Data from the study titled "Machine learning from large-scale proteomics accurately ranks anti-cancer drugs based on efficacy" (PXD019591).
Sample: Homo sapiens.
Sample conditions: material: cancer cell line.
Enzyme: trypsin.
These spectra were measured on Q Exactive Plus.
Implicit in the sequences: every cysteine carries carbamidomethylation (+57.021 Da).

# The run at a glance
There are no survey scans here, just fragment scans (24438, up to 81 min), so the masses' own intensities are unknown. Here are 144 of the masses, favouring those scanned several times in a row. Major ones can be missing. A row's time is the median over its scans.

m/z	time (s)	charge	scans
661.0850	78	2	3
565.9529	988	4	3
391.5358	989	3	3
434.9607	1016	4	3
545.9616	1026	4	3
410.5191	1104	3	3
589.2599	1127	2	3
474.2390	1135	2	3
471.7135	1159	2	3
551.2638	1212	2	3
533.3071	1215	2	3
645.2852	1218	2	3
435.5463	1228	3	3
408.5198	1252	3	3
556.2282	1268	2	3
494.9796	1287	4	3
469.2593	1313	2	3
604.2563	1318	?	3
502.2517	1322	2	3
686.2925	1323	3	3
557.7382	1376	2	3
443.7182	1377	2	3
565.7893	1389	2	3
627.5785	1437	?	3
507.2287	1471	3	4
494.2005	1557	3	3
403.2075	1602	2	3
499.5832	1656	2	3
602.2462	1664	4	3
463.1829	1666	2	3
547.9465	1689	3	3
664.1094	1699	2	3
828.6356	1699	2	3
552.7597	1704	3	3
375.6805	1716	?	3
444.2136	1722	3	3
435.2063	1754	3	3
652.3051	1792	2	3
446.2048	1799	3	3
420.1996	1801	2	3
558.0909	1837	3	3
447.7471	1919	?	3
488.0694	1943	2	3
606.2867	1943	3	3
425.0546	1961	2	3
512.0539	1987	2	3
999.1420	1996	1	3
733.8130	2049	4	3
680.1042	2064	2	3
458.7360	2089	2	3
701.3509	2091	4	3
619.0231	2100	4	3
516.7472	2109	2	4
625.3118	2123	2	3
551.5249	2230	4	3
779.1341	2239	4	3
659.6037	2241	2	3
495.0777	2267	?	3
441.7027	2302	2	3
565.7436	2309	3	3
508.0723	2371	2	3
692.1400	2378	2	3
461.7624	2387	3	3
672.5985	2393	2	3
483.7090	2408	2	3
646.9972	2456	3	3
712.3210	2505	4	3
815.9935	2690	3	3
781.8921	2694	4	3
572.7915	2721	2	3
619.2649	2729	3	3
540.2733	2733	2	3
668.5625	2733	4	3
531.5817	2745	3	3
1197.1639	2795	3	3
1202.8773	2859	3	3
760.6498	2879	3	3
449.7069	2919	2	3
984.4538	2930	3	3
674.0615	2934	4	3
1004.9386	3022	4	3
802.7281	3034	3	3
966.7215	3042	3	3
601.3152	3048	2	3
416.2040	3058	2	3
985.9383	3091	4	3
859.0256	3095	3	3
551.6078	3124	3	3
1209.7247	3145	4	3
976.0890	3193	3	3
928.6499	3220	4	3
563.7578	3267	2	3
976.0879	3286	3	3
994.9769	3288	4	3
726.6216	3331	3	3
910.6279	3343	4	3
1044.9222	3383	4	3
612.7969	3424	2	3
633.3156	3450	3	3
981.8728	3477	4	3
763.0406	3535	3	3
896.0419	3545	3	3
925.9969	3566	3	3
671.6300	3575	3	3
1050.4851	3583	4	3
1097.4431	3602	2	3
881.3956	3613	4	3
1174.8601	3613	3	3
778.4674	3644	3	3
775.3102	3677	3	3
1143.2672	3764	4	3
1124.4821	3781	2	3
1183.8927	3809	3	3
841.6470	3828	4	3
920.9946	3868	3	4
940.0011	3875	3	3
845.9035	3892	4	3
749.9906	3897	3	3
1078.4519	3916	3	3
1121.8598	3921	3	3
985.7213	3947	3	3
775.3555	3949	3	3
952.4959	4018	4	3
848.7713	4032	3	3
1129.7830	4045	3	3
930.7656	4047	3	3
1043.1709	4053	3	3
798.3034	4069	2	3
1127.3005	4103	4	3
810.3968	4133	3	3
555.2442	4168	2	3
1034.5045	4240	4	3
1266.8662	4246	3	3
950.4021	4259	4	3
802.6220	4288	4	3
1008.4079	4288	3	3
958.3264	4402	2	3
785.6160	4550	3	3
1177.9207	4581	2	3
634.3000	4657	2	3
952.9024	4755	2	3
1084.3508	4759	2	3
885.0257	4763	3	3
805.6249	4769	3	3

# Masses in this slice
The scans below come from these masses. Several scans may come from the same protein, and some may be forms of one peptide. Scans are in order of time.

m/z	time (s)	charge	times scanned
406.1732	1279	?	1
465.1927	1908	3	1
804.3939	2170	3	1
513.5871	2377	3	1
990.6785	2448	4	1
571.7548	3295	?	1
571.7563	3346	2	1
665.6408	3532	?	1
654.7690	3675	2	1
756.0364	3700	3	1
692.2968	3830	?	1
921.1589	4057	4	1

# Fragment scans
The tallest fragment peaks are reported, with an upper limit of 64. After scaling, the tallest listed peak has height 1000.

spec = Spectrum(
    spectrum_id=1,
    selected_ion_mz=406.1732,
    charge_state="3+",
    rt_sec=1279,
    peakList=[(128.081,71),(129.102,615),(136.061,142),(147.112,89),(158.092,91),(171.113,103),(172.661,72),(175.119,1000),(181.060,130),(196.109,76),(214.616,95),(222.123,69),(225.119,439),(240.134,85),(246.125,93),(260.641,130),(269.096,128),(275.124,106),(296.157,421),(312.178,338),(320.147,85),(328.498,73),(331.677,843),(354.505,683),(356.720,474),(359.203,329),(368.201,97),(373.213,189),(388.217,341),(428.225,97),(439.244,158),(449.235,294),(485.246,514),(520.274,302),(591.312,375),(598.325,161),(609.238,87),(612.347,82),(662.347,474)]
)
Match: GGS(+79.97)CLAAAHHR
Match confidence: 0.99
Peaks accounted for: y1-NH3 158.092 | y1 175.119 | y3 2+ 225.119 | y4 2+ 260.641 | internal-HH 275.124 | y5 2+ 296.157 | y2 312.178 | y6 2+ 331.677 | y7 2+ 388.217 | y3 449.235 | y4 520.274 | y5 591.312 | y6 662.347

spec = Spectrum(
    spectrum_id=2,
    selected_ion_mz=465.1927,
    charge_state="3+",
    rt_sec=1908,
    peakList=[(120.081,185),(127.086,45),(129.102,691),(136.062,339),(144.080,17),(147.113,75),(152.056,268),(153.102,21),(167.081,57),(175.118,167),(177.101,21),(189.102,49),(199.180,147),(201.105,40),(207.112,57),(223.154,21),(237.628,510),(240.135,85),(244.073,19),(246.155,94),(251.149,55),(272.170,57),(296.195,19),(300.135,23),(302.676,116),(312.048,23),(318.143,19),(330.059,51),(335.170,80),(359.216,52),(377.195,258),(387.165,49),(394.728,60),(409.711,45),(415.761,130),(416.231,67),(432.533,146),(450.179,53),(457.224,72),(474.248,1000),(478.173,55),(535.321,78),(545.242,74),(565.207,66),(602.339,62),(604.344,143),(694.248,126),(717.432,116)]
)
Match: S(+79.97)FTCSEKPMAR
Match confidence: 0.70
Alternatives: SFT(+79.97)CSEKPMAR [0.30]
Same sequence; the site is what is uncertain.
Peaks accounted for (top candidate): immonium F 120.081 | y1 175.118 | y3 2+ 189.102 | y4 2+ 237.628 | y2 246.155 | internal-PMA 300.135 | b3-H3PO4 318.143 | y3 377.195 | y7 2+ 409.711 | parent-H3PO4 3+ 432.533 | y4-NH3 457.224 | y4 474.248 | b4-H3PO4 478.173 | b5-H3PO4 565.207 | y5 602.339 | b6-H3PO4 694.248

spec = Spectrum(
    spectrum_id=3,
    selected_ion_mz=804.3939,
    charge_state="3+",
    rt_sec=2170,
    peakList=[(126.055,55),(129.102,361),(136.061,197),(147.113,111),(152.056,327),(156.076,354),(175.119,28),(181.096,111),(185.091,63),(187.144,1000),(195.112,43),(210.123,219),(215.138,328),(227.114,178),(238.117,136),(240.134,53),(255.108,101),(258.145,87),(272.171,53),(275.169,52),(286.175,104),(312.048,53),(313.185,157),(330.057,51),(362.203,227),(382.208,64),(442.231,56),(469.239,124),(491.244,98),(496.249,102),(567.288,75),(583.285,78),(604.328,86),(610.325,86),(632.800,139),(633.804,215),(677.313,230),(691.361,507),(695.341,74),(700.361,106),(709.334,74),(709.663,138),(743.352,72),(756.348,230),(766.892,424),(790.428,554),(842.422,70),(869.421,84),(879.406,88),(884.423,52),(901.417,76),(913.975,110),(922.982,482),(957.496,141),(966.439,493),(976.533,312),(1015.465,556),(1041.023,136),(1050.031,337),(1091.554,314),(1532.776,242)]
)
Match: TIANS(+79.97)PSKPSEKDSVVSLESQK
Match confidence: 0.98
Peaks accounted for: y1-H2O 129.102 | y1 147.113 | internal-PS 185.091 | a2 187.144 | b2 215.138 | y2-NH3 258.145 | y2 275.169 | b3 286.175 | internal-PSK 313.185 | y3 362.203 | b4-H2O 382.208 | internal-KPSE 442.231 | b5-H3PO4 469.239 | y4 491.244 | y5 604.328 | y11 2+ 610.325 | y6 691.361 | y19 3+ 709.334 | y19 3+ M+1 709.663 | y14 2+ 766.892 | y7 790.428 | y17-H2O 2+ 913.975 | y17 2+ 922.982 | y18-H3PO4 2+ 957.496 | y9 976.533 | y20-H3PO4 2+ 1050.031 | y10 1091.554 | y14 1532.776

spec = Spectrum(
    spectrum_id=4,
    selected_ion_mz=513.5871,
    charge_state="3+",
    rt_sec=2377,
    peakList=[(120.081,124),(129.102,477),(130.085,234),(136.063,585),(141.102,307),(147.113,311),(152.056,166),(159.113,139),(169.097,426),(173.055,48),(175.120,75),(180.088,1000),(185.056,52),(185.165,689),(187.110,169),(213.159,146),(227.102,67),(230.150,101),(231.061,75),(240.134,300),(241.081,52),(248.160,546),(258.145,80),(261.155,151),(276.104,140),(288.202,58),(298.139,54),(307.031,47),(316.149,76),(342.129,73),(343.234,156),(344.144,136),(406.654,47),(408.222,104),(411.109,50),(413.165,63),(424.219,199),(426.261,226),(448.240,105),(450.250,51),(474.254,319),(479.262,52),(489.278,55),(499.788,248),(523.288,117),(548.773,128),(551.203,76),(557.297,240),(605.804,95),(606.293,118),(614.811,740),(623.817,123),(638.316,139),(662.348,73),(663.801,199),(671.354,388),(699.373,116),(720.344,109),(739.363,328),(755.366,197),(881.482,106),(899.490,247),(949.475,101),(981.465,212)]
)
Match: VLDDVSIRS(+79.97)PETK
Match confidence: 0.90
Alternatives: VLDDVS(+79.97)IRSPETK [0.10]
Same sequence; the site is what is uncertain.
Peaks accounted for (top candidate): y1-H2O 129.102 | y1-NH3 130.085 | y1 147.113 | a2 185.165 | b2 213.159 | internal-PE 227.102 | y2-H2O 230.150 | internal-DD 231.061 | y2 248.160 | internal-LDD 344.144 | y8-H3PO4 2+ 450.250 | y4 474.254 | y9-H3PO4 2+ 499.788 | y9 2+ 548.773 | y10-H3PO4 2+ 557.297 | y10 2+ 606.293 | y11-H3PO4 2+ 614.811 | y11 2+ 663.801 | y12-H3PO4 2+ 671.354 | y6-H3PO4 699.373 | y12 2+ 720.344 | b8-NH3 881.482 | y8-H3PO4 899.490

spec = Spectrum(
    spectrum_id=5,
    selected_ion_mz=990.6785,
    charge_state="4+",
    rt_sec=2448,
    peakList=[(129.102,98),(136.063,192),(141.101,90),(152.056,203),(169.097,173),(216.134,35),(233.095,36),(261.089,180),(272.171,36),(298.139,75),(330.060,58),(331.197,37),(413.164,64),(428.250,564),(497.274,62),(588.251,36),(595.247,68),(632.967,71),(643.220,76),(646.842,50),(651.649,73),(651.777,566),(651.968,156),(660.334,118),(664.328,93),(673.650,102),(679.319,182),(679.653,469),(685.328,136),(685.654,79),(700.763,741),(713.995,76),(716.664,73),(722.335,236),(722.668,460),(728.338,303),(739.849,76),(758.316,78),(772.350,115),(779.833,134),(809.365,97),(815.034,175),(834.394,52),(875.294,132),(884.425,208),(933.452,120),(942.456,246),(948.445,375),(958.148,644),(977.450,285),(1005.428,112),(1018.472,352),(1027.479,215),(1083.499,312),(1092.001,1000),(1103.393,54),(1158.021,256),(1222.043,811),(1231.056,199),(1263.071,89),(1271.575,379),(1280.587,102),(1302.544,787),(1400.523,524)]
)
Match: QPLSKPLQGSHHSSEGNEGTEMEVPAEDDDYS(+79.97)PPSK
Match confidence: 0.60
Peaks accounted for: y1-H2O 129.102 | internal-PA-CO 141.101 | internal-PA 169.097 | y2-H2O 216.134 | internal-EM-CO 233.095 | internal-EM 261.089 | internal-PAE 298.139 | y3 331.197 | internal-PAED 413.164 | y4 428.250 | y5-H3PO4 497.274 | y5 595.247 | internal-PAEDDD 643.220 | b12-H2O 2+ 646.842 | y12-H3PO4 2+ 651.777 | y6-H3PO4 660.334 | y12 2+ 700.763 | y6 758.316 | b17-NH3 2+ 884.425 | b18-H2O 2+ 948.445 | b19-NH3 2+ 977.450 | b20-H2O 2+ 1027.479 | b21-H2O 2+ 1092.001 | y9 1103.393 | b22-NH3 2+ 1158.021 | b23-H2O 2+ 1222.043 | b23 2+ 1231.056 | b24-H2O 2+ 1271.575 | b24 2+ 1280.587 | y12-H3PO4 1302.544 | y12 1400.523

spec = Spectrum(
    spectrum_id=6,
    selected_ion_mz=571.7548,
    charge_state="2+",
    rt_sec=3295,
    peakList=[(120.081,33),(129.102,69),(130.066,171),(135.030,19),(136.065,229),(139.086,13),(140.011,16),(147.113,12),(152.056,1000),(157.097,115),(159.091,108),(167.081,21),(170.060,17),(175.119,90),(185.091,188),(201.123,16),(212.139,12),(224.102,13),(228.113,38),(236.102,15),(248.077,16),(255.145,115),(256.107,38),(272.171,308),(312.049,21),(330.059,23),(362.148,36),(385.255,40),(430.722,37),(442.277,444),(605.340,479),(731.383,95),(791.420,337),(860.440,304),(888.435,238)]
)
Match: SPS(+79.97)WYGIPR
Match confidence: 0.98
Peaks accounted for: a2 157.097 | immonium W 159.091 | b2-H2O 167.081 | y1 175.119 | b2 185.091 | y2-NH3 255.145 | y2 272.171 | y3 385.255 | y7-H3PO4 2+ 430.722 | y4 442.277 | y5 605.340 | y6 791.420 | y7-H3PO4 860.440

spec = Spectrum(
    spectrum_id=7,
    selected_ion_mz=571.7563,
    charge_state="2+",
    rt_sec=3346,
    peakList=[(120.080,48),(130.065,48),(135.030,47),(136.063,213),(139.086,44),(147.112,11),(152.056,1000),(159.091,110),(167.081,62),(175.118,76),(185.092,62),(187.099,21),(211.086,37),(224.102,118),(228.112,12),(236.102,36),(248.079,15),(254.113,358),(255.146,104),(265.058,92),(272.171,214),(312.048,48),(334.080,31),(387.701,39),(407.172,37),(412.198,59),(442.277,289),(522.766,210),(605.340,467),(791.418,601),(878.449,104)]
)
The same precursor as scan 6. A modification may sit on another residue here, which would move the fragments between the two sites. Recurring here: that scan's y1, y2, y4, y5 and y6.
Match: S(+79.97)PSWYGIPR
Match confidence: 0.99
Peaks accounted for: immonium W 159.091 | b2-H3PO4 167.081 | y1 175.118 | internal-PS 185.092 | b3-H3PO4 254.113 | y2-NH3 255.146 | b2 265.058 | y2 272.171 | b3-H2O 334.080 | y6-NH3 2+ 387.701 | internal-WYG 407.172 | y4 442.277 | parent-H3PO4 2+ 522.766 | y5 605.340 | y6 791.418 | y7 878.449

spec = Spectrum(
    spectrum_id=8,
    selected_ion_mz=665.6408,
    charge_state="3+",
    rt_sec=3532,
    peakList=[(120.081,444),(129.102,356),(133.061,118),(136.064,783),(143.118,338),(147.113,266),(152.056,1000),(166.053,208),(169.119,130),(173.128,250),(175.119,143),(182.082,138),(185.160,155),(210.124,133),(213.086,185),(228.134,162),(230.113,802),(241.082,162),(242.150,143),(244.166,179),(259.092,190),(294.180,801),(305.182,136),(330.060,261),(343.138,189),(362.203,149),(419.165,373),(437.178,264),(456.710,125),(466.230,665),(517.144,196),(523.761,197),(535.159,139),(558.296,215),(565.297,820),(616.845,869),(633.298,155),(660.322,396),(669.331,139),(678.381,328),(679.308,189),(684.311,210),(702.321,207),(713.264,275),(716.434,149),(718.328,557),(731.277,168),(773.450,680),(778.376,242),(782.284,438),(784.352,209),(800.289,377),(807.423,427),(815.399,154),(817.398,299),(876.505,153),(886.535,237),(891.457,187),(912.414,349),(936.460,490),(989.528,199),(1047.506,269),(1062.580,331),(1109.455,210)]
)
Match: ES(+79.97)HTPVSIQEEIVGDFK
Match confidence: 0.50
Alternatives: ESHT(+79.97)PVSIQEEIVGDFK [0.45]
Same sequence; the site is what is uncertain.
Peaks accounted for (top candidate): immonium F 120.081 | y1-H2O 129.102 | y1 147.113 | y2 294.180 | b4-H3PO4 437.178 | y4 466.230 | b4-H2O 517.144 | y9-H2O 2+ 523.761 | b4 535.159 | y5 565.297 | b6-H3PO4 633.298 | y6 678.381 | b6-H2O 713.264 | b6 731.277 | b7-H2O 800.289 | y7 807.423 | y8 936.460 | y9-NH3 1047.506

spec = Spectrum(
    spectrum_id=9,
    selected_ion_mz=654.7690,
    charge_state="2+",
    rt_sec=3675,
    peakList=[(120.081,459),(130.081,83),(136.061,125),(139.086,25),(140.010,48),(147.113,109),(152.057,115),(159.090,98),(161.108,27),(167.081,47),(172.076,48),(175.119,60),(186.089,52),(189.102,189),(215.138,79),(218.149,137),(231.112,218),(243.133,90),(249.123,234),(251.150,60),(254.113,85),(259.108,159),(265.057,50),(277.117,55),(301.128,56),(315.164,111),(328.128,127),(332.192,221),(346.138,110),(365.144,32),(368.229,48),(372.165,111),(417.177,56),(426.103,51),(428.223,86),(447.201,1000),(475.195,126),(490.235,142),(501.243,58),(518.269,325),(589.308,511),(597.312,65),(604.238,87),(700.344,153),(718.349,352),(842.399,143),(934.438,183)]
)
Match: EFS(+79.97)FEAWNAK
Match confidence: 0.99
Peaks accounted for: immonium F 120.081 | y1 147.113 | immonium W 159.090 | y2 218.149 | a2 249.123 | b2-H2O 259.108 | b2 277.117 | internal-WN 301.128 | y3-NH3 315.164 | y3 332.192 | b3-H3PO4 346.138 | internal-AWN 372.165 | b3-H2O 426.103 | y4-NH3 501.243 | y4 518.269 | y5 589.308 | y6-H2O 700.344 | y6 718.349 | y8-H3PO4 934.438

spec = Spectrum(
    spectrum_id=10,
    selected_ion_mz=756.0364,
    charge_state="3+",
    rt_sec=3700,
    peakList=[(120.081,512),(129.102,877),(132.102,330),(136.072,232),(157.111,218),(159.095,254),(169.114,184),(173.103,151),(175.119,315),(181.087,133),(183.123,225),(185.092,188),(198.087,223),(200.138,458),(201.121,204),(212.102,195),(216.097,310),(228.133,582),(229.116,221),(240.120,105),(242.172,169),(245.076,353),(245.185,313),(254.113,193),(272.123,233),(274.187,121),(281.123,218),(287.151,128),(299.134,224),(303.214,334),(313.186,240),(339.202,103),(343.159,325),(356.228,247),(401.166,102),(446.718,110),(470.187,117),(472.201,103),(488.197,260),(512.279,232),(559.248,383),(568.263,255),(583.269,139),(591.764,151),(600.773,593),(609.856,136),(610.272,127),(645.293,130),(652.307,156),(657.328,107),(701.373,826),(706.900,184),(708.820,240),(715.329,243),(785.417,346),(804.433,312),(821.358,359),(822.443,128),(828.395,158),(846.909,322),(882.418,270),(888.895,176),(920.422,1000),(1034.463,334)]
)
Match: KINSS(+79.97)PNVNTTASGVEDLNII
Match confidence: 0.70
Alternatives: KINS(+79.97)SPNVNTTASGVEDLNII [0.20]
Same sequence; the site is what is uncertain.
Peaks accounted for (top candidate): y1 132.102 | internal-ASG-H2O 198.087 | internal-ASG 216.097 | y2 245.185 | b3-NH3 339.202 | internal-DLN 343.159 | b3 356.228 | internal-GVED 401.166 | internal-EDLN 472.201 | b5-H3PO4 512.279 | b10-H2O 2+ 559.248 | b10 2+ 568.263 | b12-H2O 2+ 645.293 | b7 821.358 | b8-H3PO4 822.443 | b17-H2O 2+ 888.895 | b8 920.422 | b9 1034.463

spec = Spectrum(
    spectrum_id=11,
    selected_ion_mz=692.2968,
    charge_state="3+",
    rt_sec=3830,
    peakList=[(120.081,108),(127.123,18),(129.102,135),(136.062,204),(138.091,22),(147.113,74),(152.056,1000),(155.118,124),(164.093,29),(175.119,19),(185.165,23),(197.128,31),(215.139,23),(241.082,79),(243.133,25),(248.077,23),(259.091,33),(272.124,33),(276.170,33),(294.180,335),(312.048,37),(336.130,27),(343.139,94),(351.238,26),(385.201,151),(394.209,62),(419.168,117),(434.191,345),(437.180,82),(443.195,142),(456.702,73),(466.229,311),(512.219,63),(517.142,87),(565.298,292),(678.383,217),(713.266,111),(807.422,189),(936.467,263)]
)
Match: ES(+79.97)HT(+79.97)PVSIQEEIVGDFK
Match confidence: 0.50
Alternatives: ESHT(+79.97)PVS(+79.97)IQEEIVGDFK [0.25]; ES(+79.97)HTPVS(+79.97)IQEEIVGDFK [0.25]
Same sequence; the site is what is uncertain.
Peaks accounted for (top candidate): immonium F 120.081 | y1-H2O 129.102 | y1 147.113 | internal-VGD 272.124 | y2-H2O 276.170 | y2 294.180 | b3-H3PO4 336.130 | y4 466.229 | b4-H3PO4 517.142 | y5 565.298 | y6 678.383 | b6-H3PO4 713.266 | y7 807.422 | y8 936.467

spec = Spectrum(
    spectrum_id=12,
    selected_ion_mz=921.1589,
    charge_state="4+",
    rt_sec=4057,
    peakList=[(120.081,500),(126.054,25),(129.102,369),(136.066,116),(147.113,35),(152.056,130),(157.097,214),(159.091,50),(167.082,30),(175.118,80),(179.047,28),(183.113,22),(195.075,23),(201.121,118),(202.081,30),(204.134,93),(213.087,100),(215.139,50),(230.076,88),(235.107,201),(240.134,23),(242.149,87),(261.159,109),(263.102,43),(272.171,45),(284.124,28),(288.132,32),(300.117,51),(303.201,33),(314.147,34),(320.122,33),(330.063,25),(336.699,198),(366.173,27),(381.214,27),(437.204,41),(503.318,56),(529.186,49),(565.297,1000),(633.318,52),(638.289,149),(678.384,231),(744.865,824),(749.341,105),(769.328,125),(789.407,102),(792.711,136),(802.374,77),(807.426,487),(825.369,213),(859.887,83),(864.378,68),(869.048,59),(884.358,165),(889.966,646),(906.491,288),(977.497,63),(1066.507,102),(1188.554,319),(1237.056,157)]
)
Match: VEKDYNDLFDGDDMSNAGDFLNDNAVEIPSFSK
Match confidence: 0.90
Peaks accounted for: immonium F 120.081 | y1-H2O 129.102 | y1 147.113 | a2 201.121 | internal-FDG 320.122 | b6-H2O 2+ 366.173 | y3 381.214 | y5 565.297 | y6 678.384 | b6 749.341 | y7-H2O 789.407 | y7 807.426 | b7 864.378 | y8 906.491

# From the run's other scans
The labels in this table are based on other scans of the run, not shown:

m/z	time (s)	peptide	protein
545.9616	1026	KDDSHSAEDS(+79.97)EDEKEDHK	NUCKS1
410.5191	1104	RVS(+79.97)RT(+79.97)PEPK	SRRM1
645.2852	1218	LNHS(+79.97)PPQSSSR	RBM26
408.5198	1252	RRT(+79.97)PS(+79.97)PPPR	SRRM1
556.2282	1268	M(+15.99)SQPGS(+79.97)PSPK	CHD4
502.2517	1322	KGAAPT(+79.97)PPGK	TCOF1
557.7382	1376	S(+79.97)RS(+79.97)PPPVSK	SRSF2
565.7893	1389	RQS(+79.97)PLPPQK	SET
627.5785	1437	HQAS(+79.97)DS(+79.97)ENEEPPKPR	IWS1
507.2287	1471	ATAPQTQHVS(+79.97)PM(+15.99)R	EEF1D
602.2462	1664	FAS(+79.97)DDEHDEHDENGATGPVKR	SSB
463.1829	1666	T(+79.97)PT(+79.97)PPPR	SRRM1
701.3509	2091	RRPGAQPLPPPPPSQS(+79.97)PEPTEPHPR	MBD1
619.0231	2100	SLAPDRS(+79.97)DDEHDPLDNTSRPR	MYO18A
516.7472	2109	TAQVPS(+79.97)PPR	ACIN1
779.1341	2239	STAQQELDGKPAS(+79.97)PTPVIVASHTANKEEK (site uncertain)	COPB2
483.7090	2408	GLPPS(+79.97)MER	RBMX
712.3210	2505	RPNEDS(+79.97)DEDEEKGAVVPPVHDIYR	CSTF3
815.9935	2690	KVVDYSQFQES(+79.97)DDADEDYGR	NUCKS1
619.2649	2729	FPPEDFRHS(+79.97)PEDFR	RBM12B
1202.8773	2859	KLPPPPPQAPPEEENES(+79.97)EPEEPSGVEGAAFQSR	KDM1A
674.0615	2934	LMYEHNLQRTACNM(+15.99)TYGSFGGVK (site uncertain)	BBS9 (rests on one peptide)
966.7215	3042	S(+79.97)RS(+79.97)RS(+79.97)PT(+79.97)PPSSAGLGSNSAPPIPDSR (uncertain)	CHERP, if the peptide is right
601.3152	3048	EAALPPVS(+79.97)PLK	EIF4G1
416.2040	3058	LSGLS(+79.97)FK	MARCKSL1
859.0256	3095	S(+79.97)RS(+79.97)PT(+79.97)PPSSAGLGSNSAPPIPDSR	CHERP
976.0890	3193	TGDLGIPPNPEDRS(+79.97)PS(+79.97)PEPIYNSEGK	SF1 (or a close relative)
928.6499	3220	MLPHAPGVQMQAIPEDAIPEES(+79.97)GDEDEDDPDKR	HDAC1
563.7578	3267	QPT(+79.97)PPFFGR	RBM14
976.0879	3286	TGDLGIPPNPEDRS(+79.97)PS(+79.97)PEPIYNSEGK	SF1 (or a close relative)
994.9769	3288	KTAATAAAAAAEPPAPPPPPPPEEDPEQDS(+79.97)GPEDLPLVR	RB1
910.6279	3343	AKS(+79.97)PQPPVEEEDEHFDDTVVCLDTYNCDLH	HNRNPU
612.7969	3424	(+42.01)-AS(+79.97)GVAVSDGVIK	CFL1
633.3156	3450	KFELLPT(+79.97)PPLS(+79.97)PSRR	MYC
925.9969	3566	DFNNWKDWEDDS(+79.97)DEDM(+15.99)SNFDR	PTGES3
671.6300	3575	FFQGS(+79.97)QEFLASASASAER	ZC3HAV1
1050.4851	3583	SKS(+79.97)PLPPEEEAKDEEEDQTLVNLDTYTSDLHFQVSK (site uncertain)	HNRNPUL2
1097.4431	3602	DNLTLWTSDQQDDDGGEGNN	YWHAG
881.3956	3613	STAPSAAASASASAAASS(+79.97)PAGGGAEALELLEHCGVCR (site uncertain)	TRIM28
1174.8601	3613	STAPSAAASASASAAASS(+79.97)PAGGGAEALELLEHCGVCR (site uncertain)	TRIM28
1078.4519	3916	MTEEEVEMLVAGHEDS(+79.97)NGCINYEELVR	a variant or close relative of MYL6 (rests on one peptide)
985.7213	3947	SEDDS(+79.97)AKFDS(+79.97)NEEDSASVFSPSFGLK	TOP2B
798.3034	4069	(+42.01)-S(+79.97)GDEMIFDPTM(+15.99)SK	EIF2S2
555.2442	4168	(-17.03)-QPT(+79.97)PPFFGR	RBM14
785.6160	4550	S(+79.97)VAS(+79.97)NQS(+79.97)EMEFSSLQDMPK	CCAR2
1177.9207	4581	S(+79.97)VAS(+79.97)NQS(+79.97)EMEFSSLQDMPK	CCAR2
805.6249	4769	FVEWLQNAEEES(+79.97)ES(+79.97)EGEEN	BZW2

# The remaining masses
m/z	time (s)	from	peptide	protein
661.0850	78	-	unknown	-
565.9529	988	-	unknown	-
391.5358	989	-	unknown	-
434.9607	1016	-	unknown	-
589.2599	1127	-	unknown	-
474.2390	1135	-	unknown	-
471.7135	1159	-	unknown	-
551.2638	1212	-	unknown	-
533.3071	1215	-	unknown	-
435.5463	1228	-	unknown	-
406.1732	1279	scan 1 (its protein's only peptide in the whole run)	GGS(+79.97)CLAAAHHR	NUS1 (rests on one peptide)
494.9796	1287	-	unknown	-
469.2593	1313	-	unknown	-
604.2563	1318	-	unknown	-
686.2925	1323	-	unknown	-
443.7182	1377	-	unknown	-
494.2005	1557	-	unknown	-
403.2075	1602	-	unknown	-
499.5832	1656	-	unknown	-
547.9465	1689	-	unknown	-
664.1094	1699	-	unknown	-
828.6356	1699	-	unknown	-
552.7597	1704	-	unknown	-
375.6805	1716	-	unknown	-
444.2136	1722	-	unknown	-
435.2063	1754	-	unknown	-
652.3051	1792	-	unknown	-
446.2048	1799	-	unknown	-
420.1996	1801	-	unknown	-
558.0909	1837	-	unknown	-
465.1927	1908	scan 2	S(+79.97)FTCSEKPMAR (site uncertain)	ARHGEF17
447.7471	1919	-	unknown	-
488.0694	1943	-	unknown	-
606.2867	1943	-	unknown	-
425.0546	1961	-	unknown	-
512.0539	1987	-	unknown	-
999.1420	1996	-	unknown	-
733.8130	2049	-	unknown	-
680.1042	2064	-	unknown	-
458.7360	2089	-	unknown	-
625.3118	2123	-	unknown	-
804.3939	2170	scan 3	TIANS(+79.97)PSKPSEKDSVVSLESQK	SRFBP1
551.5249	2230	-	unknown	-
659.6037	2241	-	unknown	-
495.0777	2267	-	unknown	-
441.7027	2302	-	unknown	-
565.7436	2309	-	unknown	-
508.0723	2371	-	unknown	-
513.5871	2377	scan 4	VLDDVSIRS(+79.97)PETK (site uncertain)	BPTF
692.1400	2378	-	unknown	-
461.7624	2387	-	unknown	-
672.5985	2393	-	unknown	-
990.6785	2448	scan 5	QPLSKPLQGSHHSSEGNEGTEMEVPAEDDDYS(+79.97)PPSK (uncertain)	a variant or close relative of GTF2I, if the peptide is right
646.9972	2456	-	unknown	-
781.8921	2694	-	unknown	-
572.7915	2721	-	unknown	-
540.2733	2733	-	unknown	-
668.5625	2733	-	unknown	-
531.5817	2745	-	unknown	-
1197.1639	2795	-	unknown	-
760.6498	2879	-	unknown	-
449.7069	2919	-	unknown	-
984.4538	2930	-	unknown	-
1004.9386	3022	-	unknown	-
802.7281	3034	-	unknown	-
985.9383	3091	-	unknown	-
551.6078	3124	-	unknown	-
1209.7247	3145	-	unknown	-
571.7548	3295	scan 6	SPS(+79.97)WYGIPR	GTF2I
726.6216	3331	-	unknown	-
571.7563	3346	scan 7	S(+79.97)PSWYGIPR	GTF2I
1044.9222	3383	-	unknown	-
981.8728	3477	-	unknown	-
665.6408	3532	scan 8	ES(+79.97)HTPVSIQEEIVGDFK (site uncertain)	BPTF
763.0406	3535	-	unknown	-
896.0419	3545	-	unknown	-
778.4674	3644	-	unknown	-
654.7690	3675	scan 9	EFS(+79.97)FEAWNAK	GTF2I
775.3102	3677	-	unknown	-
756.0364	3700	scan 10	KINSS(+79.97)PNVNTTASGVEDLNII (site uncertain)	GTF2I
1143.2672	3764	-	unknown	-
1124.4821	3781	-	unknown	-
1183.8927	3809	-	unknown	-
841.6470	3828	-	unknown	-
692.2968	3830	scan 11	ES(+79.97)HT(+79.97)PVSIQEEIVGDFK (site uncertain)	BPTF
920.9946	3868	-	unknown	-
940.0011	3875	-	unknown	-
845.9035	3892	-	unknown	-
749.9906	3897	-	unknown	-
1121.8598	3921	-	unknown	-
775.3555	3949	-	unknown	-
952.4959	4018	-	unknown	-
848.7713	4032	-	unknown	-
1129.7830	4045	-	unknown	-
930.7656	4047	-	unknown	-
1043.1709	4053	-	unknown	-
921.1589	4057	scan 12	VEKDYNDLFDGDDMSNAGDFLNDNAVEIPSFSK	WDHD1
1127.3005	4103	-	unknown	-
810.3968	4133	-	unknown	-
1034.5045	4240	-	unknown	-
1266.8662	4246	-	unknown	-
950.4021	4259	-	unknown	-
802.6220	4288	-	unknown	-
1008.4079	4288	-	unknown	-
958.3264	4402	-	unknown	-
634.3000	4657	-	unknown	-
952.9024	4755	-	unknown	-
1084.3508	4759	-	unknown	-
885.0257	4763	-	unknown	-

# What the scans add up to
- Scans 4, 8 and 11: 2 peptides of Nucleosome-remodeling factor subunit BPTF (BPTF, Q12830). These scans cover residues 736-752 and 1292-1304 of its 3046 residues.
- Scans 6, 7, 9 and 10: 3 peptides of General transcription factor II-I (GTF2I, P78347). These scans cover residues 515-523, 720-729 and 827-847 of its 998 residues. Scan 5 may belong here too.